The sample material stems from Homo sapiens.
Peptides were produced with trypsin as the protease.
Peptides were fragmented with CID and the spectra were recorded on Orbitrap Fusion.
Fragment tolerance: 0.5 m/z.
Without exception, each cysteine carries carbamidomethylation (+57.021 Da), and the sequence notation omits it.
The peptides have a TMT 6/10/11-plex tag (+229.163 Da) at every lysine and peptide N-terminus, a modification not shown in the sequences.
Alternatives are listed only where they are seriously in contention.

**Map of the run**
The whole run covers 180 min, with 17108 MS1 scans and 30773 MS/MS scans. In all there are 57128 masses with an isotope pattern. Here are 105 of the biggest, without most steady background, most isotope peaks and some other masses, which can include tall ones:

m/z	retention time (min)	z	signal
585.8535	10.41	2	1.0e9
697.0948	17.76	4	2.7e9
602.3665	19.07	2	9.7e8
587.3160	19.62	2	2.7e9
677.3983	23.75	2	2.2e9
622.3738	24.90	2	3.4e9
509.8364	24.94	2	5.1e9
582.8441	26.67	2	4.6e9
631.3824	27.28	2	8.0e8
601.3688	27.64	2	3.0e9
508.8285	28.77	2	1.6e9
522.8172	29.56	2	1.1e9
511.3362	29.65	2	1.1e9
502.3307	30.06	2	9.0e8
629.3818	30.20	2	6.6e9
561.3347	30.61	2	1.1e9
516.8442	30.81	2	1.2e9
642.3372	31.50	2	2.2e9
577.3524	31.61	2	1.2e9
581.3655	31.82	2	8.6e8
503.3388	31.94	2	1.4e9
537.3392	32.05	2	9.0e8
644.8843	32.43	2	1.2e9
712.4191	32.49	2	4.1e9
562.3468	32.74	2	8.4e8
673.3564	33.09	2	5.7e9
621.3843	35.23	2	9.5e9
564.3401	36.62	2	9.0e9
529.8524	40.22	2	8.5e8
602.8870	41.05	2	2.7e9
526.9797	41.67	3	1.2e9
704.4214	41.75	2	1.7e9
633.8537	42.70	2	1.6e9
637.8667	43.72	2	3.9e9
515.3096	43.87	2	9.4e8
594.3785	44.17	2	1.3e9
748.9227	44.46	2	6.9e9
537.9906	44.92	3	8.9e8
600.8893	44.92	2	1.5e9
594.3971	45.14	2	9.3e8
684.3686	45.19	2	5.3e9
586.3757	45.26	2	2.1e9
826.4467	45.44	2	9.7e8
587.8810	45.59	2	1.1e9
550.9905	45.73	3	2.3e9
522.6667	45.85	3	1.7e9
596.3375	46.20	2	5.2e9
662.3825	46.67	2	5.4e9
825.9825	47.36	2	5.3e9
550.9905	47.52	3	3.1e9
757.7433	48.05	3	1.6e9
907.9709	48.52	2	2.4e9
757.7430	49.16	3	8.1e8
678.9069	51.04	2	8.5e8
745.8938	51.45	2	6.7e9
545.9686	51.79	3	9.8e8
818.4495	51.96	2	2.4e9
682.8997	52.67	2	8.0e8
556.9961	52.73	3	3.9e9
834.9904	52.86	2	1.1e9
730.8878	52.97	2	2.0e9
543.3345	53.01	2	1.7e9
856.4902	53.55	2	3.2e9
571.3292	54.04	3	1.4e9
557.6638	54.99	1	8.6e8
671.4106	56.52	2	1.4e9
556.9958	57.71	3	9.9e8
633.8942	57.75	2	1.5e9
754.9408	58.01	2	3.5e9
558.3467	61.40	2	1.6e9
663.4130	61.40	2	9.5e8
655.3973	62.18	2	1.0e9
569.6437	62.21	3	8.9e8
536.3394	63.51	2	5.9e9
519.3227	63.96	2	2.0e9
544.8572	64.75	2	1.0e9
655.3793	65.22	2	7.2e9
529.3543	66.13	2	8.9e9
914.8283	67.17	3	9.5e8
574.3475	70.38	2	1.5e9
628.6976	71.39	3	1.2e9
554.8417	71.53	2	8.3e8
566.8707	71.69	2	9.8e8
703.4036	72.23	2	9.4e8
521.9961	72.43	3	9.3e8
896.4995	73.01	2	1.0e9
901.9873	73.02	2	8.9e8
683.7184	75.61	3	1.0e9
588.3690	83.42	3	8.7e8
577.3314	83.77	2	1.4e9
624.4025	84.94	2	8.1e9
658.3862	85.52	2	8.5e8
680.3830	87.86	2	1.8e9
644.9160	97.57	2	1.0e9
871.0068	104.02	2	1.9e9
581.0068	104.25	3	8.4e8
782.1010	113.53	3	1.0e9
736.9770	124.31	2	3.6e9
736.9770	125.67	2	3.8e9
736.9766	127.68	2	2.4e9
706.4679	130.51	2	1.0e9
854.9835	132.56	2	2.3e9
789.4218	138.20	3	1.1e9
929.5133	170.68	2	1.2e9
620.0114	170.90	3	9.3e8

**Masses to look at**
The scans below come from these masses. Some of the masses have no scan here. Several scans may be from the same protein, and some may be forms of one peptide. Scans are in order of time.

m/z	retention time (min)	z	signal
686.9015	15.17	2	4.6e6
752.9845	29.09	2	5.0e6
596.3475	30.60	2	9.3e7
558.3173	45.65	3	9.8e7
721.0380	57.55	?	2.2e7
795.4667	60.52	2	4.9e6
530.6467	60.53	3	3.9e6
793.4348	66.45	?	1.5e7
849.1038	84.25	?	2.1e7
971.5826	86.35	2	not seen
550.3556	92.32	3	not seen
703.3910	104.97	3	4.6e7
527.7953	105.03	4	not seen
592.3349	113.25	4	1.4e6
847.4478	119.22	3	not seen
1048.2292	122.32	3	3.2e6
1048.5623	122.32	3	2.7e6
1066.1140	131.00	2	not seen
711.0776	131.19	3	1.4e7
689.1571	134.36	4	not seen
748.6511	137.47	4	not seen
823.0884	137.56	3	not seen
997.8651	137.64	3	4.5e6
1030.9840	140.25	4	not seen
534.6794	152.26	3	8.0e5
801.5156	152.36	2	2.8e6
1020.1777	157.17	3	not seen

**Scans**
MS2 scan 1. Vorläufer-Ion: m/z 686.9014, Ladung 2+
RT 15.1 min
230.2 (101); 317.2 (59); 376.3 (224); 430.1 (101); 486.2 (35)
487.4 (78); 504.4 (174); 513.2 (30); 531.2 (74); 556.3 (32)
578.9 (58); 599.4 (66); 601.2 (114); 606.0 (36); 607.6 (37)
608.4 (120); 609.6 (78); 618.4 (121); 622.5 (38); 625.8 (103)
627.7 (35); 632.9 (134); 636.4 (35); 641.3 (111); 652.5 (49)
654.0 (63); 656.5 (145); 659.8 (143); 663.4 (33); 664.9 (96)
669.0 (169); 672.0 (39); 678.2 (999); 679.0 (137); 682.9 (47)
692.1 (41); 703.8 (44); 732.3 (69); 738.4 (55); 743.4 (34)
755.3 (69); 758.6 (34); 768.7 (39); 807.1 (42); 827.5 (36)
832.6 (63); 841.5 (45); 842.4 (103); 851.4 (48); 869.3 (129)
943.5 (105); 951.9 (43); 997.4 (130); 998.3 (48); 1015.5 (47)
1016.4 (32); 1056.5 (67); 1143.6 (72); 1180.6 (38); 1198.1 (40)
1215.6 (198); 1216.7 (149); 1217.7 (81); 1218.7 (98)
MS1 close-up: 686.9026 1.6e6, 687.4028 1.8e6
Assignment: SLTSNHQK, secure, 99%
From: Caveolae-associated protein 2 (CAVIN2, O95810)
Annotation: {"b1": 317.2, "y1": 376.3, "b2": 430.1, "y2-18": 486.2, "y2-17": 487.4, "y2": 504.4, "b3-18": 513.2, "b3": 531.2, "b4": 618.4, "y3": 641.3, "precursor-18^2+": 678.2, "b5": 732.3, "y4-17": 738.4, "y4": 755.3, "a6": 841.5, "y5": 842.4, "b6-18": 851.4, "b6": 869.3, "y6": 943.5, "b7": 997.4, "b7 13C": 998.3, "y7": 1056.5}

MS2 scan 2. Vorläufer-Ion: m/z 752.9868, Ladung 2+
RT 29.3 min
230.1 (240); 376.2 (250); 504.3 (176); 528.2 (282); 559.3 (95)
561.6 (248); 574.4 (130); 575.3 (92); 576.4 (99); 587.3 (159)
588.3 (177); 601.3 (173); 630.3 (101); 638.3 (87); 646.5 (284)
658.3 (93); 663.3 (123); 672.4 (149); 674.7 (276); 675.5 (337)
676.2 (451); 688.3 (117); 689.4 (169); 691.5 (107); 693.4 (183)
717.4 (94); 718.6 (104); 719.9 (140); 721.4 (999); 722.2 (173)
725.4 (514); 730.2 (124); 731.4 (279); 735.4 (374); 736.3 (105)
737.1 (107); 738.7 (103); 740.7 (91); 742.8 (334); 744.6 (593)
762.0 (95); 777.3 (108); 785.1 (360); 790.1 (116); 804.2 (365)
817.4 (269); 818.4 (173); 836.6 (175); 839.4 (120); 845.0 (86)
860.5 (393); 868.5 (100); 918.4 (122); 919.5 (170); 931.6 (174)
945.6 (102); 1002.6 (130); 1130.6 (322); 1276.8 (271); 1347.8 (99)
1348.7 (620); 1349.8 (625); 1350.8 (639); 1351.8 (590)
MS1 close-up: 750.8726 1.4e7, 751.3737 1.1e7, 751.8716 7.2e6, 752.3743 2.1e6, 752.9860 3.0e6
Assignment: KTELAQK, probable, 90%
From: IST1 homolog (IST1, P53990) (or a close relative)
Annotation: {"y1": 376.2, "y2": 504.3, "a1": 559.3, "b1": 587.3, "b2 or y4": 688.3, "b3 or y5": 817.4, "y6": 918.4}

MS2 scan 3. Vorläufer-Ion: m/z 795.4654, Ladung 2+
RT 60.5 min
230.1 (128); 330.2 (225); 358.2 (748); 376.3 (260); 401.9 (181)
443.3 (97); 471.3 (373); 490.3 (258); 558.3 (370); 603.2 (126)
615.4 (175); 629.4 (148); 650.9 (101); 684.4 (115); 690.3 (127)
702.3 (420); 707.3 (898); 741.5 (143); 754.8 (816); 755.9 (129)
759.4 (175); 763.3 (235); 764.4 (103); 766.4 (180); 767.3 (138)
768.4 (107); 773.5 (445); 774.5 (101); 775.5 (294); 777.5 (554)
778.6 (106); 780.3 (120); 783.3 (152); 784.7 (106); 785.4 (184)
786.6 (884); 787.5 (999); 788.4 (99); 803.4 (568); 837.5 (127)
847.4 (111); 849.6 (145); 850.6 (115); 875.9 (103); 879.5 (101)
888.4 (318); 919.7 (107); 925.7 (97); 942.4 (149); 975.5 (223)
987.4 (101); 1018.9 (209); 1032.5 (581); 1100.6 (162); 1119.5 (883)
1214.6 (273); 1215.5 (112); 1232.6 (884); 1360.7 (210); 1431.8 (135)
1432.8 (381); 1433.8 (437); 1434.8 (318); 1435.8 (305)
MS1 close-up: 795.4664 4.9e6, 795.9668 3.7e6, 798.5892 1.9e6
Assignment: QLSGSTPSLNK, secure, 99%
From: Protein furry homolog (FRY, Q5TBA9)
Annotation: {"a1": 330.2, "b1": 358.2, "y1": 376.3, "a2": 443.3, "b2": 471.3, "y2": 490.3, "b3": 558.3, "y3": 603.2, "b4": 615.4, "b5-18": 684.4, "y4": 690.3, "b5": 702.3, "b6-18": 785.4, "precursor-18^2+": 786.6, "y5": 787.5, "y5 13C": 788.4, "b6": 803.4, "y6": 888.4, "y7": 975.5, "b8": 987.4, "y8": 1032.5, "b9": 1100.6, "y9": 1119.5, "b10": 1214.6, "b10 13C": 1215.5, "y10": 1232.6}

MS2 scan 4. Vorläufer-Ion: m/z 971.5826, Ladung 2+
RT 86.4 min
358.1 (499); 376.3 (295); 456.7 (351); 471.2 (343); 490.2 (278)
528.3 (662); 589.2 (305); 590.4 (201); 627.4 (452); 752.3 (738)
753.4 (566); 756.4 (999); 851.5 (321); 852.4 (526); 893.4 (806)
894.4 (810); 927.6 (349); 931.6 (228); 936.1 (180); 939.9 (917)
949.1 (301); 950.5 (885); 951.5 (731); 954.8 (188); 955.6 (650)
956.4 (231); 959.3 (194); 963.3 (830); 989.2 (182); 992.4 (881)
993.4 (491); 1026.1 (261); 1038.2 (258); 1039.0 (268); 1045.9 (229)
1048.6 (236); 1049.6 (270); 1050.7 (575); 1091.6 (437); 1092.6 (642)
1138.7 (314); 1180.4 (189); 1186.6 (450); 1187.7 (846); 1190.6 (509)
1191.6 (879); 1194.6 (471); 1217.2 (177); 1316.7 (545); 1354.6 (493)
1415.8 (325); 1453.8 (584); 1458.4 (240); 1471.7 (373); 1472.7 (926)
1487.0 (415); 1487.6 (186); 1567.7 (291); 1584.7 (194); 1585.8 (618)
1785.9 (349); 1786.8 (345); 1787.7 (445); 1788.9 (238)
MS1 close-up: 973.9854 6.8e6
Assignment: QIGVEHVVVYVNK, secure, 99%
From: Elongation factor Tu, mitochondrial (TUFM, P49411)
Annotation: {"b1": 358.1, "y1": 376.3, "b2": 471.2, "y2": 490.2, "b3": 528.3, "y3": 589.2, "b4": 627.4, "y4": 752.3, "b5": 756.4, "y5": 851.5, "b6": 893.4, "y6": 950.5, "b7": 992.4, "b7 13C": 993.4, "y7": 1049.6, "b8": 1091.6, "y8": 1186.6, "b9": 1190.6, "y11": 1471.7, "y12-17": 1567.7, "y12": 1584.7}

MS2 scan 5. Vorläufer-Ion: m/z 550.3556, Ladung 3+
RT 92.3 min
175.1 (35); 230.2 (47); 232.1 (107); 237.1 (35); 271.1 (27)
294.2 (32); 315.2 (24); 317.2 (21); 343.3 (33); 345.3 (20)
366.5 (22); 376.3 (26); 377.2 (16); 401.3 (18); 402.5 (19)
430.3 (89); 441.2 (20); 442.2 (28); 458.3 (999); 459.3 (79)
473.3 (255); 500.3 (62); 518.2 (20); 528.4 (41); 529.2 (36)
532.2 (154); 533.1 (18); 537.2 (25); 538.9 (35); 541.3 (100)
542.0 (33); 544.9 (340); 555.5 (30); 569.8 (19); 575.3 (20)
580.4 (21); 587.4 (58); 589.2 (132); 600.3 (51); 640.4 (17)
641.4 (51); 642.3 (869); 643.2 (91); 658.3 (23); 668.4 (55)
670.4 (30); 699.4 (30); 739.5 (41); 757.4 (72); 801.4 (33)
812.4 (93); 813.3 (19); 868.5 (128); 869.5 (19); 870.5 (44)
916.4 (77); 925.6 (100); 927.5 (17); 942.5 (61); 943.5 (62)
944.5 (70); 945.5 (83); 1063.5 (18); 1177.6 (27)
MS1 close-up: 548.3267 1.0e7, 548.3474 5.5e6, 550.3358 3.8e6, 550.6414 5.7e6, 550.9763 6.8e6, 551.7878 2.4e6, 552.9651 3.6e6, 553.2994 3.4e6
Assignment: KLTDFLPK, probable, 85%
From: Ubiquitin carboxyl-terminal hydrolase 25 (USP25, Q9UHP3)
Annotation: {"y2^2+": 237.1, "y1": 376.3, "b4^2+": 458.3, "y2": 473.3, "y7^2+ or b5^2+": 532.2, "b1": 587.4, "b6^2+": 589.2, "b3": 801.4, "b4": 916.4}

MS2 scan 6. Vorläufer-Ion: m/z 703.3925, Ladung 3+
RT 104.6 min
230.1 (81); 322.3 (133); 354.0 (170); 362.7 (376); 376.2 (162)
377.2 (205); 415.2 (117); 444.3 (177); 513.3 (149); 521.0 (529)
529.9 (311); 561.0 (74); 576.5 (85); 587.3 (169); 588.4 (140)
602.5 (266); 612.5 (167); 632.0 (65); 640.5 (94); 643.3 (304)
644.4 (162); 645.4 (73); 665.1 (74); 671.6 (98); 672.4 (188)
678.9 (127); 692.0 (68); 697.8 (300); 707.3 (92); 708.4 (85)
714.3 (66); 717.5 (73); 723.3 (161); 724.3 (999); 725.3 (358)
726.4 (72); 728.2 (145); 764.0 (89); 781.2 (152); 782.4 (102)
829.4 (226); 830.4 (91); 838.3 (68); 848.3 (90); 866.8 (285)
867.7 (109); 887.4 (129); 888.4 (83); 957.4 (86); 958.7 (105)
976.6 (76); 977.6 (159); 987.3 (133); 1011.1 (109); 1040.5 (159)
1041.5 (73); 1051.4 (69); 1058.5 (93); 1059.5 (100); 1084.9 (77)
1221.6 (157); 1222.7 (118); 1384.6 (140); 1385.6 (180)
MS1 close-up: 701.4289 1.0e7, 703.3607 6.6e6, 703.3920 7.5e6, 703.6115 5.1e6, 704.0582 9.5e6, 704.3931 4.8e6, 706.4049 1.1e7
Assignment: FPLIEQTYYPNHK, secure, 99%
From: Synapsin-2 (SYN2, Q92777)
Annotation: {"y4^2+": 362.7, "y1": 376.2, "b1": 377.2, "b5^2+": 415.2, "y5^2+": 444.3, "y2": 513.3, "b7-18^2+": 521.0, "b7^2+": 529.9, "y7^2+": 576.5, "b3": 587.3, "y8^2+": 640.5, "a4": 672.4, "y4-17": 707.3, "y4": 724.3, "y4 13C": 725.3, "b5": 829.4, "b5 13C": 830.4, "b12^2+ or y12^2+": 866.8, "y5": 887.4, "y5 13C": 888.4, "b6": 957.4, "b7-18": 1040.5, "b7": 1058.5, "b8": 1221.6, "b8 13C": 1222.7, "b9": 1384.6}

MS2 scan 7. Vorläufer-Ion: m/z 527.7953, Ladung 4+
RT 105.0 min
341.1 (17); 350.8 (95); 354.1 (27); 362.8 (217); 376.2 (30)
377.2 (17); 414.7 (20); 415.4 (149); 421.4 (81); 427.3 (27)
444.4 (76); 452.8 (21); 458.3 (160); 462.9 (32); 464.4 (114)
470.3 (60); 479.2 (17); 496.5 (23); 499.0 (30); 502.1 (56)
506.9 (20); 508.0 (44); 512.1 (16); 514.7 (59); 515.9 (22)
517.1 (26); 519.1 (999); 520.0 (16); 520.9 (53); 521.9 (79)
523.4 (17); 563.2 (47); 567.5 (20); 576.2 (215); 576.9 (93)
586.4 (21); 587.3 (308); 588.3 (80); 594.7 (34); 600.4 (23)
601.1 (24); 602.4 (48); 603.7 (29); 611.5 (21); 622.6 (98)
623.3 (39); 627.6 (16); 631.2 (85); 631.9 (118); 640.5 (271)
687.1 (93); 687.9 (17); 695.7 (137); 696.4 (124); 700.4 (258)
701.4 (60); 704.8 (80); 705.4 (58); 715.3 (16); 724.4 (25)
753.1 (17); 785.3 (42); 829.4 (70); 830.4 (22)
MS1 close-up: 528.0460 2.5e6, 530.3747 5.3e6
Same neutral mass as scan 6, in a different charge state and at about the same time. Shared peaks include that scan's b3, b5, b5^2+, y1, y4, y4^2+, y7^2+ and y8^2+.
Assignment: FPLIEQTYYPNHK, secure, 99%
From: Synapsin-2 (SYN2, Q92777)
Annotation: {"b4^2+ or y6^3+": 350.8, "y4^2+": 362.8, "y1": 376.2, "b5^2+": 415.4, "y7^2+": 576.2, "b3": 587.3, "b3 13C": 588.3, "y8^2+": 640.5, "b4": 700.4, "b4 13C": 701.4, "y9^2+": 704.8, "y4": 724.4, "b5": 829.4, "b5 13C": 830.4}

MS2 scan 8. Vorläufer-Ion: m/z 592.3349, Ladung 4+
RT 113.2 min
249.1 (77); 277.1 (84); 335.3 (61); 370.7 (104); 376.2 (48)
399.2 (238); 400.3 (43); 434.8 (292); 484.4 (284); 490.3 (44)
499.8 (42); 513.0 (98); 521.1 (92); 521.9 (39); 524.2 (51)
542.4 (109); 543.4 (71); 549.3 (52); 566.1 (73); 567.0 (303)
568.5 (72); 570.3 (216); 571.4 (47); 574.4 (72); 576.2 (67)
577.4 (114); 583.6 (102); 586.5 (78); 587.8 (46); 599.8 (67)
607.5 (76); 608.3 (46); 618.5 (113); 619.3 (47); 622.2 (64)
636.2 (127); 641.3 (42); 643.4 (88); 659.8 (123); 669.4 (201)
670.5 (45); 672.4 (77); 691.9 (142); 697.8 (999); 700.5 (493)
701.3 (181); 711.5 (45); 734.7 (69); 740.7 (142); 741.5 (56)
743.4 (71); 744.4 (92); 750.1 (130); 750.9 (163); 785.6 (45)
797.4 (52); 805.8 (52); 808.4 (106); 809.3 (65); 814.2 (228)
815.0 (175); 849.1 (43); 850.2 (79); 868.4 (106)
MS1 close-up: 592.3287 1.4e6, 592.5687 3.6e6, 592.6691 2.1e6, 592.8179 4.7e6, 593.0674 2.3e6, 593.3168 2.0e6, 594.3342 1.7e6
Assignment: not identified

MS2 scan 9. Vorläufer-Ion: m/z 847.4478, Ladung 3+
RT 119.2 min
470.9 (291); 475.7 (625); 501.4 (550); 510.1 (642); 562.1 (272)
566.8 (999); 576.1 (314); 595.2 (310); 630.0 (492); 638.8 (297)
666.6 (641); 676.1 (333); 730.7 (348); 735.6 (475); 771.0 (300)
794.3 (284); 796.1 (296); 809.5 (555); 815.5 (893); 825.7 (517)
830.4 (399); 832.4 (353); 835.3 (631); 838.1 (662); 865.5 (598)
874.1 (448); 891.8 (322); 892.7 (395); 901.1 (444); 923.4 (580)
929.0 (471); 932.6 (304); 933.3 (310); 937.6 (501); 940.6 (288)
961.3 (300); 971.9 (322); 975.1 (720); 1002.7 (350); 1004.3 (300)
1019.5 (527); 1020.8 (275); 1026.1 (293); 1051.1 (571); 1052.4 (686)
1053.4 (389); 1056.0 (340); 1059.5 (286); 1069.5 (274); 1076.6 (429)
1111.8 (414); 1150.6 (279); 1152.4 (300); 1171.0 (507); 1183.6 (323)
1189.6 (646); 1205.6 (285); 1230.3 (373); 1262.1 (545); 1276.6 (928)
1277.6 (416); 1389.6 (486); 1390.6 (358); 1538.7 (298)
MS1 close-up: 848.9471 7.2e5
Assignment: LQGAHLTSILSHEEQMFVNR selected as M+1, secure, 99%
From: Versican core protein (VCAN, P13611)
Annotation: {"b9^2+": 576.1, "y10^2+": 638.8, "y5": 666.6, "b11^2+": 676.1, "y6": 794.3, "y7": 923.4, "b15^2+": 937.6, "y18-18^2+": 1026.1, "y8": 1052.4, "y8 13C": 1053.4, "b17^2+": 1076.6, "b9": 1150.6, "y9": 1189.6, "y10": 1276.6, "y10 13C": 1277.6, "y11": 1389.6, "y11 13C": 1390.6}

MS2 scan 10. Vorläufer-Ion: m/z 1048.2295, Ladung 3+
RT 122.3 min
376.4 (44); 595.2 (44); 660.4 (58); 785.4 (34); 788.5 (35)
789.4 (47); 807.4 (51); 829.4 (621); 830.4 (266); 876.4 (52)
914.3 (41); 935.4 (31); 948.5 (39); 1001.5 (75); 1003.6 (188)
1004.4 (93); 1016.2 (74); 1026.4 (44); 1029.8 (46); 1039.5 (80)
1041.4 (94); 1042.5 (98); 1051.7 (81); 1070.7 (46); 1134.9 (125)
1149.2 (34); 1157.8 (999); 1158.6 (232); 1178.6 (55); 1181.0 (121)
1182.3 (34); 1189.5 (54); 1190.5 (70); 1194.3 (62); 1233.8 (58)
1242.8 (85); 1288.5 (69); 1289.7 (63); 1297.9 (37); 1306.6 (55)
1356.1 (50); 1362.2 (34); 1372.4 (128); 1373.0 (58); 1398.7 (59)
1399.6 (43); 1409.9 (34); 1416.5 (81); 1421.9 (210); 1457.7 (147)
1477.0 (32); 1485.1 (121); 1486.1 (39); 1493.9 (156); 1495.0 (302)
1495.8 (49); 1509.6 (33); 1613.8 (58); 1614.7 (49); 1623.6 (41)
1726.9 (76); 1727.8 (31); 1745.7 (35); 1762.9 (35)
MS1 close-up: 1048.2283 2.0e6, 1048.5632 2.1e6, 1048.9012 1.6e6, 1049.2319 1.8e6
Assignment: AVMEQSGAWVQLSQKPDGINLQER, secure, 99%
From: RNA-binding protein Nova-1 (NOVA1, P51513)
Annotation: {"b4": 660.4, "y12^2+": 807.4, "y7": 829.4, "y7 13C": 830.4, "b7-18": 914.3, "b8": 1003.6, "y9": 1041.4, "b15^2+": 1051.7, "y16^2+": 1070.7, "y18^2+": 1134.9, "b17^2+": 1157.8, "b9": 1189.5, "b19^2+": 1242.8, "b10": 1288.5, "b10 13C": 1289.7, "y21^2+": 1306.6, "b21^2+": 1356.1, "y22^2+": 1372.4, "b11": 1416.5, "y23^2+": 1421.9, "b23^2+": 1485.1, "y12": 1613.8, "y12 13C": 1614.7, "y13": 1726.9}

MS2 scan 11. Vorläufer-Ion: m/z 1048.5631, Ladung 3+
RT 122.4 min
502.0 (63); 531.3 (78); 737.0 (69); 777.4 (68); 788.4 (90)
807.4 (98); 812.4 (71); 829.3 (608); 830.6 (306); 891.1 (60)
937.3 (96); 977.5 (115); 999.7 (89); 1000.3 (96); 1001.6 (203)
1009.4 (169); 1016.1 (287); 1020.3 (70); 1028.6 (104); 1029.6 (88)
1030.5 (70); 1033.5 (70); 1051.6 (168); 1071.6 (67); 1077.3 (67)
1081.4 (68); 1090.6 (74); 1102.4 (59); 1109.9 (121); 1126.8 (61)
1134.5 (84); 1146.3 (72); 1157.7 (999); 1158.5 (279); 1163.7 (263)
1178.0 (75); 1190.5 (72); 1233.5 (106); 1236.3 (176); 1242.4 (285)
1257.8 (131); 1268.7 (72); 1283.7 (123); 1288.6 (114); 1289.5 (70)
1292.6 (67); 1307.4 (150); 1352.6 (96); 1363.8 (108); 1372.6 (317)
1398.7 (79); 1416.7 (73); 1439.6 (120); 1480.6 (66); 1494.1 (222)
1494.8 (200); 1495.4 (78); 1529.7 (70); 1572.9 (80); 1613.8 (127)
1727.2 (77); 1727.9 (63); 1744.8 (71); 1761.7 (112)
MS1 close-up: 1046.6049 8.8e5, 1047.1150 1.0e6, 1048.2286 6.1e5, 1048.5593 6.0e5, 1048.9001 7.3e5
Assignment: AVMEQSGAWVQLSQKPDGINLQER selected as M+1, secure, 99%
From: RNA-binding protein Nova-1 (NOVA1, P51513)
Annotation: {"b3": 531.3, "b5": 788.4, "y12^2+": 807.4, "y7-17": 812.4, "y7": 829.3, "y15^2+": 977.5, "b15^2+": 1051.6, "y18^2+": 1134.5, "b17^2+": 1157.7, "y20^2+": 1242.4, "b10": 1288.6, "b10 13C": 1289.5, "y22^2+": 1372.6, "b11": 1416.7, "b12": 1529.7, "y12": 1613.8, "b14-17": 1727.9, "b14": 1744.8}

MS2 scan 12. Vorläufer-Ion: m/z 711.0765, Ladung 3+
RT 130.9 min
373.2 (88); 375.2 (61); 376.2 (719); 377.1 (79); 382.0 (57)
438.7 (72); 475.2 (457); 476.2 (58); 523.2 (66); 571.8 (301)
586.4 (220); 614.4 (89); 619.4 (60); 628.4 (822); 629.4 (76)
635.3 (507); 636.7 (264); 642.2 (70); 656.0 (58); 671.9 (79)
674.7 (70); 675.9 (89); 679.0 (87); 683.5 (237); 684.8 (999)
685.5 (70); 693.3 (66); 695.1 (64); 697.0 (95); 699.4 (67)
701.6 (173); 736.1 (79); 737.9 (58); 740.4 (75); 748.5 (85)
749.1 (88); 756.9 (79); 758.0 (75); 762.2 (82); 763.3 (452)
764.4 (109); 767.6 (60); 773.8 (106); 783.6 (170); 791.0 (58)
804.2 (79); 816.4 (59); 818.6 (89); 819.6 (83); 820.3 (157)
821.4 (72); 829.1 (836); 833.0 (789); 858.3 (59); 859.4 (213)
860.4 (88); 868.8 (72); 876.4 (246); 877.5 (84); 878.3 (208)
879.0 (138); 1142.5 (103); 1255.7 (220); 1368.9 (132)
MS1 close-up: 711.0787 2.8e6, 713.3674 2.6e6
Assignment: AVTISGTPDAIIQCVK, secure, 99%
From: Poly(rC)-binding protein 3 (PCBP3, P57721)
Annotation: {"y1": 376.2, "y1 13C": 377.1, "y5^2+": 438.7, "y2": 475.2, "y2 13C": 476.2, "b10^2+": 571.8, "b4": 614.4, "b11-18^2+": 619.4, "b11^2+": 628.4, "y3": 635.3, "y9^2+": 636.7, "b12-18^2+": 675.9, "b12^2+": 684.8, "b13^2+": 749.1, "y4": 763.3, "y4 13C": 764.4, "b14-18^2+ or b14-17^2+": 820.3, "b14^2+": 829.1, "b7": 859.4, "b7 13C": 860.4, "y5": 876.4, "y5 13C": 877.5, "b15^2+": 878.3, "b10": 1142.5, "b11": 1255.7}

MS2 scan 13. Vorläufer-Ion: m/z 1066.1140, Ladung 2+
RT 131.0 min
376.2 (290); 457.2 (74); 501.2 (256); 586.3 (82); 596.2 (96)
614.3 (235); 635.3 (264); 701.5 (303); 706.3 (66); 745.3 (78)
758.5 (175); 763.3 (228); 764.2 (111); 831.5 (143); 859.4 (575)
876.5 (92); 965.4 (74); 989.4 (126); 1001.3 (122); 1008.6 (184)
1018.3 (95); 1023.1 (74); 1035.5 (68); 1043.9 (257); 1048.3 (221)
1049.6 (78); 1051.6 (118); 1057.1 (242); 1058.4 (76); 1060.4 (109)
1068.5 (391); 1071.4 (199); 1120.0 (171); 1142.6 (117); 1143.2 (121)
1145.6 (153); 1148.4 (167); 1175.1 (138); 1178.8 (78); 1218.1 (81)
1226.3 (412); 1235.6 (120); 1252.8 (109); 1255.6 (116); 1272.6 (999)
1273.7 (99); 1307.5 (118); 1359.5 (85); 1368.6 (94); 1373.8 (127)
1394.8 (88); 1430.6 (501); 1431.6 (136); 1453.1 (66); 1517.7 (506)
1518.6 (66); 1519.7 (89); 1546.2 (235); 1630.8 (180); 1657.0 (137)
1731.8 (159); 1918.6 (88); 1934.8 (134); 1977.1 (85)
Same neutral mass as scan 12, at another charge and at about the same time. The peaks in common include scan 12's b4, b7, b10, b11, y1, y3, y4 and y5.
Assignment: AVTISGTPDAIIQCVK, secure, 99%
From: Poly(rC)-binding protein 3 (PCBP3, P57721)
Annotation: {"y1": 376.2, "y2-18": 457.2, "b3": 501.2, "a4": 586.3, "b4-18": 596.2, "b4": 614.3, "y3": 635.3, "b5": 701.5, "y4-18": 745.3, "b6": 758.5, "y4": 763.3, "y4 13C": 764.2, "b7": 859.4, "y5": 876.5, "y6": 989.4, "precursor-18^2+": 1057.1, "y7": 1060.4, "b9": 1071.4, "b10": 1142.6, "b11": 1255.6, "y9": 1272.6, "y9 13C": 1273.7, "b12": 1368.6, "y10": 1373.8, "y11": 1430.6, "y11 13C": 1431.6, "y12": 1517.7, "y12 13C": 1518.6, "y13": 1630.8, "y14": 1731.8}

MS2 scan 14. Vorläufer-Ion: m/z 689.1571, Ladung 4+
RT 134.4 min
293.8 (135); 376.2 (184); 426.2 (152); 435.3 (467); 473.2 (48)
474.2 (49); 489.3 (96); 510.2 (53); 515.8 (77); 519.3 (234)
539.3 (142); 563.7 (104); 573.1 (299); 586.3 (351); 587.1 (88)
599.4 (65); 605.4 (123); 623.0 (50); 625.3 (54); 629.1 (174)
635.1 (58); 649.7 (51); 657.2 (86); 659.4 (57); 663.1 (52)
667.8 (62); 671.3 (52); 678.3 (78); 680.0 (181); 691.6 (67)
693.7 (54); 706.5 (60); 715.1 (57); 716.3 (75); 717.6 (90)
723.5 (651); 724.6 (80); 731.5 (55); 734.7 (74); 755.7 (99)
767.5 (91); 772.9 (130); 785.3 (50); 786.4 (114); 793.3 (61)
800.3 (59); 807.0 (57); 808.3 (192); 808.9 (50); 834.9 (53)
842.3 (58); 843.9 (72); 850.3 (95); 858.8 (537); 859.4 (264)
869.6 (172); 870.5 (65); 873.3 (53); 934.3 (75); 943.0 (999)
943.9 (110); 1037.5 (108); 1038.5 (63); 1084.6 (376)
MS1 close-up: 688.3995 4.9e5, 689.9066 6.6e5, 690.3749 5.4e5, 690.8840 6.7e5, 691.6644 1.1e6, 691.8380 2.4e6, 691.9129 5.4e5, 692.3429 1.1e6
Assignment: DLKPENLLYATPAPDAPLK, secure, 99%
From: Calcium/calmodulin-dependent protein kinase type IV (CAMK4, Q16566)
Annotation: {"y3^2+": 293.8, "y1": 376.2, "y6^2+": 435.3, "y2": 489.3, "y8^2+": 519.3, "y3": 586.3, "y3 13C": 587.1, "y10^2+": 605.4, "y4": 657.2, "b9^2+": 772.9, "b10^2+": 808.3, "b11^2+": 858.8, "y6": 869.6, "y6 13C": 870.5, "b13^2+": 943.0, "y8": 1037.5, "y8 13C": 1038.5, "b16^2+": 1084.6}

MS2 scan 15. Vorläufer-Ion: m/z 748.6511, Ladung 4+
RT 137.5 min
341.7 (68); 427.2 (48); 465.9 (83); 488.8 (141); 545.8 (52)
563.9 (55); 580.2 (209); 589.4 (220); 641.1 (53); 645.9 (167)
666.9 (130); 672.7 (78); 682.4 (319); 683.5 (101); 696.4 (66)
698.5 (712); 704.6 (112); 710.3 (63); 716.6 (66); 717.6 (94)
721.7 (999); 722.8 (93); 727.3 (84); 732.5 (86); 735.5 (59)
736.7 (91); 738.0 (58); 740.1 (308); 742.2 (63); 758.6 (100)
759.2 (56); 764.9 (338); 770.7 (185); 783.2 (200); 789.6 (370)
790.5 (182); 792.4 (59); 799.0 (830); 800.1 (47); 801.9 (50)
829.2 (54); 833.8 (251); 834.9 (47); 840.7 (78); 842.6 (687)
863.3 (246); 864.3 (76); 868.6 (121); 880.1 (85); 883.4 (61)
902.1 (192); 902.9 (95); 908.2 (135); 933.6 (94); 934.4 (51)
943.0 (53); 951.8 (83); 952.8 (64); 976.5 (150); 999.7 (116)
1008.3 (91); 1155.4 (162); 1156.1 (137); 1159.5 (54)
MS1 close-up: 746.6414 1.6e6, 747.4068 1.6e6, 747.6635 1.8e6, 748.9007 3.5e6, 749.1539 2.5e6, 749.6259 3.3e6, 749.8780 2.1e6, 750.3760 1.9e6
Assignment: FEEDIINSMSNSPATSKPPVTLR, secure, 99%
From: Poly(rC)-binding protein 3 (PCBP3, P57721)
Annotation: {"y6^2+": 341.7, "y8^2+": 563.9, "y6": 682.4, "y6 13C": 683.5, "y11^2+": 698.5, "y13^2+ or b12^2+": 799.0, "y14^2+": 842.6, "b5": 863.3, "b5 13C": 864.3, "y15^2+": 908.2, "b15^2+": 933.6, "y16^2+": 951.8, "b6": 976.5, "y17-18^2+": 999.7, "y17^2+": 1008.3, "b17^2+": 1155.4, "b8-18": 1159.5}

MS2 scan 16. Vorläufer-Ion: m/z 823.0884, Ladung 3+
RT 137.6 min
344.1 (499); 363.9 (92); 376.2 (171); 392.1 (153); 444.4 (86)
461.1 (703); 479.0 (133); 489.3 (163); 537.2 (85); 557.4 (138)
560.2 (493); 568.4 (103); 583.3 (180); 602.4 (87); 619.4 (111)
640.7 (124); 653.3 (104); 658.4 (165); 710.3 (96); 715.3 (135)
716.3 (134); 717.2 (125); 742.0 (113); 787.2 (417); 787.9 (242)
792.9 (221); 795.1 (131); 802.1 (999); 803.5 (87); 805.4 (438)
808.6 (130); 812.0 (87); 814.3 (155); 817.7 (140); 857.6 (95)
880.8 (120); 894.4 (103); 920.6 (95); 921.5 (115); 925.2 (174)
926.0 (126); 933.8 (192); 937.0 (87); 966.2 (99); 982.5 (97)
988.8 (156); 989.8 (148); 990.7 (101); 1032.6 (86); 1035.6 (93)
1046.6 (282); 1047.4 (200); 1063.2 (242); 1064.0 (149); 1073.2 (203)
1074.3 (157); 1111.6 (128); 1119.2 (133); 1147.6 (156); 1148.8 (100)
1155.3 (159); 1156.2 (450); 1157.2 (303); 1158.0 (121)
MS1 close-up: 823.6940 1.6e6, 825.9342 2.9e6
Assignment: LFECDRDQMYYN(deam)LLK, favoured, 70%; or LFECDRDQ(deam)MYYNLLK, outside chance, 20%
From: Leucine-rich PPR motif-containing protein, mitochondrial (LRPPRC, P42704)
Annotation for the first candidate: {"y1": 376.2, "y2": 489.3, "b7^2+": 583.3, "y3": 602.4, "b3": 619.4, "y10^2+": 787.2, "b5": 894.4, "y12^2+": 925.2, "b6-18": 1032.6, "b14^2+": 1046.6, "y14^2+": 1063.2}

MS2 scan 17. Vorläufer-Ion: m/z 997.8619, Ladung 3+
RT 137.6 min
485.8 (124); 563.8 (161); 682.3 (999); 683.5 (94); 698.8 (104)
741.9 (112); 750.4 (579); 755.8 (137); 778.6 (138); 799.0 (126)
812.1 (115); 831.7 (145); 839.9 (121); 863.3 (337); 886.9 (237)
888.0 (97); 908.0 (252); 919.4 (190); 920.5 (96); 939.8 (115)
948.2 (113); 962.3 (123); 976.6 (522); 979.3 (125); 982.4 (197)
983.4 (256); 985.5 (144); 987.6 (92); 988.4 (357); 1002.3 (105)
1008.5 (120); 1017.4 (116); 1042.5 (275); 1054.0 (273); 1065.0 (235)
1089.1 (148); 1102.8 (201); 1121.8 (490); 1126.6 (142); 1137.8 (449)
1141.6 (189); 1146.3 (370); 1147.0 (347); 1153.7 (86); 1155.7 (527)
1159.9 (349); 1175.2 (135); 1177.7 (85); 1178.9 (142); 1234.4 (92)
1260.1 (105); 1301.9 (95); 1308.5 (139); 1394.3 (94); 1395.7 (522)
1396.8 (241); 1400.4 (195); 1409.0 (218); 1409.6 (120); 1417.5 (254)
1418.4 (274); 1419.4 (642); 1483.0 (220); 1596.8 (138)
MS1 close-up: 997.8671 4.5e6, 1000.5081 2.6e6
Same neutral mass as scan 15, in a different charge state and at about the same time. Shared peaks include scan 15's b5, b6, b17^2+, y6, y11^2+, y15^2+ and y17^2+.
Assignment: FEEDIINSMSNSPATSKPPVTLR, secure, 99%
From: Poly(rC)-binding protein 3 (PCBP3, P57721)
Annotation: {"y6": 682.3, "y11^2+": 698.8, "y12^2+": 741.9, "b4": 750.4, "b11^2+": 755.8, "y13^2+ or b12^2+": 799.0, "b5": 863.3, "y15^2+": 908.0, "b6": 976.6, "y17^2+": 1008.5, "y18^2+": 1065.0, "y19^2+": 1121.8, "y8": 1126.6, "b17^2+": 1155.7, "b8": 1177.7, "y22^2+": 1308.5, "b10": 1395.7, "b10 13C": 1396.8, "b22-18^2+": 1400.4, "b22^2+": 1409.6, "y12": 1483.0, "b12": 1596.8}

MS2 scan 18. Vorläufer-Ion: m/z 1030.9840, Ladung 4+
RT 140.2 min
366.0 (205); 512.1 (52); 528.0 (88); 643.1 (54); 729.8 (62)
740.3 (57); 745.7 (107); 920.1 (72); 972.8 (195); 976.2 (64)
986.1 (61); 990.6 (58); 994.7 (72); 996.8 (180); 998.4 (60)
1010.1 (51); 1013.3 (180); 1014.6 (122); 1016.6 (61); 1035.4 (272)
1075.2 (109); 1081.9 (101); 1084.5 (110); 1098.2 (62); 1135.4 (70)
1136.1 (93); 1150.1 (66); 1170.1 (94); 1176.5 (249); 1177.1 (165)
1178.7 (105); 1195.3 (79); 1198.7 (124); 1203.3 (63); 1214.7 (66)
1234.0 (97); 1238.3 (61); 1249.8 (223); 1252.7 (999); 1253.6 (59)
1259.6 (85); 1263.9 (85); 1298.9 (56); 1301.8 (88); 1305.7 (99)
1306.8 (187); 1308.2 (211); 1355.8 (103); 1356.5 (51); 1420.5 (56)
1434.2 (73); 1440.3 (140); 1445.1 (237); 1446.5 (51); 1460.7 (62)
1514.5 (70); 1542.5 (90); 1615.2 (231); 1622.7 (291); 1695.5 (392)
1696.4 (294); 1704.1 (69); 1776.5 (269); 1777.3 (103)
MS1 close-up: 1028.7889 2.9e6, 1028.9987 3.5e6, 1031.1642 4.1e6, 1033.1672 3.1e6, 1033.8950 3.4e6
Assignment: no peptide assigned

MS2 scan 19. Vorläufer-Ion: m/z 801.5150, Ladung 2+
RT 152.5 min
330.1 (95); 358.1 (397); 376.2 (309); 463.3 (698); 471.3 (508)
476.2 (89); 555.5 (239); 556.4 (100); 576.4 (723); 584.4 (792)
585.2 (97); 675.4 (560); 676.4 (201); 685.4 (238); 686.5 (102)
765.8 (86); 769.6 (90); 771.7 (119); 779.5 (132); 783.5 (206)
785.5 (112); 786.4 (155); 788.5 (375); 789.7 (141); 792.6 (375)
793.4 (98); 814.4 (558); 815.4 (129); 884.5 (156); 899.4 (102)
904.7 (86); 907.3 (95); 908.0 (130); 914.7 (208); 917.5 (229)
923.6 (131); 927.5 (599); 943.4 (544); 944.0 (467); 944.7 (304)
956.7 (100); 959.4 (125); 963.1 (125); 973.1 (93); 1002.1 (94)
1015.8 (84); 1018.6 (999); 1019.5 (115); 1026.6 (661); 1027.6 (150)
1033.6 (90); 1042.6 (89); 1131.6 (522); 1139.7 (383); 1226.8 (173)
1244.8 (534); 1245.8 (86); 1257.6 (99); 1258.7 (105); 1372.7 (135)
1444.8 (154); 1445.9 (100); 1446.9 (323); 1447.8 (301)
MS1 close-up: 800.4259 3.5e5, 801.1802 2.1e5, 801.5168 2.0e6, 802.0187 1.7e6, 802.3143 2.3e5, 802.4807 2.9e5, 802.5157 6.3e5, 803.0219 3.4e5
Assignment: QLITELVISK, secure, 99%
From: Synapsin-2 (SYN2, Q92777)
Annotation: {"a1": 330.1, "b1": 358.1, "y1": 376.2, "y2": 463.3, "b2": 471.3, "y3": 576.4, "b3": 584.4, "b3 13C": 585.2, "y4": 675.4, "y4 13C": 676.4, "b4": 685.4, "b4 13C": 686.5, "a5": 786.4, "y5": 788.5, "precursor-18^2+": 792.6, "b5": 814.4, "b5 13C": 815.4, "y6": 917.5, "b6": 927.5, "y7": 1018.6, "y7 13C": 1019.5, "b7": 1026.6, "b7 13C": 1027.6, "y8": 1131.6, "b8": 1139.7, "b9 or y9-18": 1226.8, "y9": 1244.8, "y9 13C": 1245.8}

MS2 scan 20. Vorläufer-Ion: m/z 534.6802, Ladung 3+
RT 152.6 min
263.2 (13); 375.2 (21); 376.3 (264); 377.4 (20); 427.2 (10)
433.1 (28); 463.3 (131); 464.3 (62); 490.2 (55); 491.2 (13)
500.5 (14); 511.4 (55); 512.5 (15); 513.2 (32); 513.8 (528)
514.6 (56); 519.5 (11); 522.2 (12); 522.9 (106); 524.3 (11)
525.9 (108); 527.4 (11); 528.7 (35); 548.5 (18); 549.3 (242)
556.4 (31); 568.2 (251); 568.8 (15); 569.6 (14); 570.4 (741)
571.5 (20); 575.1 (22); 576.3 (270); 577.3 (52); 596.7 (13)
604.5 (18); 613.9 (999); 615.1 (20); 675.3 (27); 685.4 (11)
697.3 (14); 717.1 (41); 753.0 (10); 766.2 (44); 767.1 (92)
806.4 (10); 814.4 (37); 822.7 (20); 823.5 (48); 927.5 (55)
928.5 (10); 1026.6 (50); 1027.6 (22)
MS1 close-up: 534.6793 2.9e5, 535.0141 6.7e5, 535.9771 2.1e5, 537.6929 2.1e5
Same neutral mass as scan 19, at another charge and at about the same time. The peaks in common include that scan's b5, b6, b7, y1, y2, y3 and y4.
Assignment: QLITELVISK, secure, 99%
From: Synapsin-2 (SYN2, Q92777)
Annotation: {"y1": 376.3, "y1 13C": 377.4, "y2": 463.3, "b7^2+": 513.8, "precursor-18^3+": 528.7, "a3": 556.4, "b8^2+": 570.4, "y3": 576.3, "y3 13C": 577.3, "b9^2+": 613.9, "y4": 675.3, "b5": 814.4, "b6": 927.5, "b6 13C": 928.5, "b7": 1026.6, "b7 13C": 1027.6}

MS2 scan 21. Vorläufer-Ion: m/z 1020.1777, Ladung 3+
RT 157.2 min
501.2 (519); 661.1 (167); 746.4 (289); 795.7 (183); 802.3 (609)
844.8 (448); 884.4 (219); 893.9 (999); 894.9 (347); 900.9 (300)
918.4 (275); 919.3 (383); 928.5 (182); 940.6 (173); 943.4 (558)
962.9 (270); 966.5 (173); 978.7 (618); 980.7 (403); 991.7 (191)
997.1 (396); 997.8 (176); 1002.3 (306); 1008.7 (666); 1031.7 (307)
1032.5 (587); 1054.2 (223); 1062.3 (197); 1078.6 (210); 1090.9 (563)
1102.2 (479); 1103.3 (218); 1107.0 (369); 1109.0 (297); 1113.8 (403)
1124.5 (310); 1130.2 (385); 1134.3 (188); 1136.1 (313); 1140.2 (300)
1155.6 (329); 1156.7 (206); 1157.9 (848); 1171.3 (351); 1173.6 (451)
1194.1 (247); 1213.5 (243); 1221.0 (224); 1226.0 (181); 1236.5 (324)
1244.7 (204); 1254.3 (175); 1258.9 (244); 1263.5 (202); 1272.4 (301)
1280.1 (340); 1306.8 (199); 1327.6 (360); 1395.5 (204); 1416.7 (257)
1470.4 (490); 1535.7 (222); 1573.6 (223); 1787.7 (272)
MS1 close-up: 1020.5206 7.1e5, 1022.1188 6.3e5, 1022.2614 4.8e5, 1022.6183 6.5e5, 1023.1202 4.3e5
Assignment: N(deam)MITGTAPLDGCILVVAANDGPM(ox)PQTR, favoured, 65%
From: Elongation factor Tu, mitochondrial (TUFM, P49411), if the peptide is right
Annotation: {"y4": 501.2, "y7": 802.3, "b14^2+": 844.8, "b15^2+": 893.9, "b7": 919.3, "b16^2+": 943.4, "b17^2+": 978.7, "y10": 1102.2, "y10 13C": 1103.3, "b21^2+": 1157.9, "y11": 1173.6, "b10": 1244.7, "y12-18": 1254.3, "y12": 1272.4, "b23^2+": 1280.1}

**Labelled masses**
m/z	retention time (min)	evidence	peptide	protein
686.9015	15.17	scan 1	SLTSNHQK	CAVIN2
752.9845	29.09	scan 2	KTELAQK	IST1 (or a close relative)
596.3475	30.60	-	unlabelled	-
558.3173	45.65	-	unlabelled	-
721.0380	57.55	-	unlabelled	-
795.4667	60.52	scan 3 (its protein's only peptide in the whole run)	QLSGSTPSLNK	FRY (rests on one peptide)
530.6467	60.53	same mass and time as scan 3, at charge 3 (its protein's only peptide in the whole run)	QLSGSTPSLNK	FRY (rests on one peptide)
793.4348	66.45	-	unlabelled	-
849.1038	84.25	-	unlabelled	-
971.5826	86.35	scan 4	QIGVEHVVVYVNK	TUFM
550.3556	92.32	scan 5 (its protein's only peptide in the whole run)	KLTDFLPK	USP25 (rests on one peptide)
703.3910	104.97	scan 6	FPLIEQTYYPNHK	SYN2
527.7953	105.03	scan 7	FPLIEQTYYPNHK	SYN2
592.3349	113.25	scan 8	unlabelled	-
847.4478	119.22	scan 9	LQGAHLTSILSHEEQMFVNR selected as M+1	VCAN
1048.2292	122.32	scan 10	AVMEQSGAWVQLSQKPDGINLQER	NOVA1
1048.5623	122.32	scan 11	AVMEQSGAWVQLSQKPDGINLQER selected as M+1	NOVA1
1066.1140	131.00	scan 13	AVTISGTPDAIIQCVK	PCBP3
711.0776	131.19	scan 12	AVTISGTPDAIIQCVK	PCBP3
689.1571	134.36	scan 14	DLKPENLLYATPAPDAPLK	CAMK4
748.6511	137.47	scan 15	FEEDIINSMSNSPATSKPPVTLR	PCBP3
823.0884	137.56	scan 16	LFECDRDQMYYN(deam)LLK (site uncertain)	LRPPRC
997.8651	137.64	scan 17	FEEDIINSMSNSPATSKPPVTLR	PCBP3
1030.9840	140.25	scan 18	unlabelled	-
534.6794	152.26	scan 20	QLITELVISK	SYN2
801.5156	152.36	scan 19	QLITELVISK	SYN2
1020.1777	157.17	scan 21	N(deam)MITGTAPLDGCILVVAANDGPM(ox)PQTR (uncertain)	TUFM, if the peptide is right

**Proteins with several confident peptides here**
- Scans 6, 7, 19 and 20: 2 peptides of Synapsin-2 (SYN2, Q92777). These scans cover residues 244-256 and 404-413 of its 582 residues.
- Scans 12, 13, 15 and 17: 2 peptides of Poly(rC)-binding protein 3 (PCBP3, P57721). These scans cover residues 111-133 and 177-192 of its 371 residues.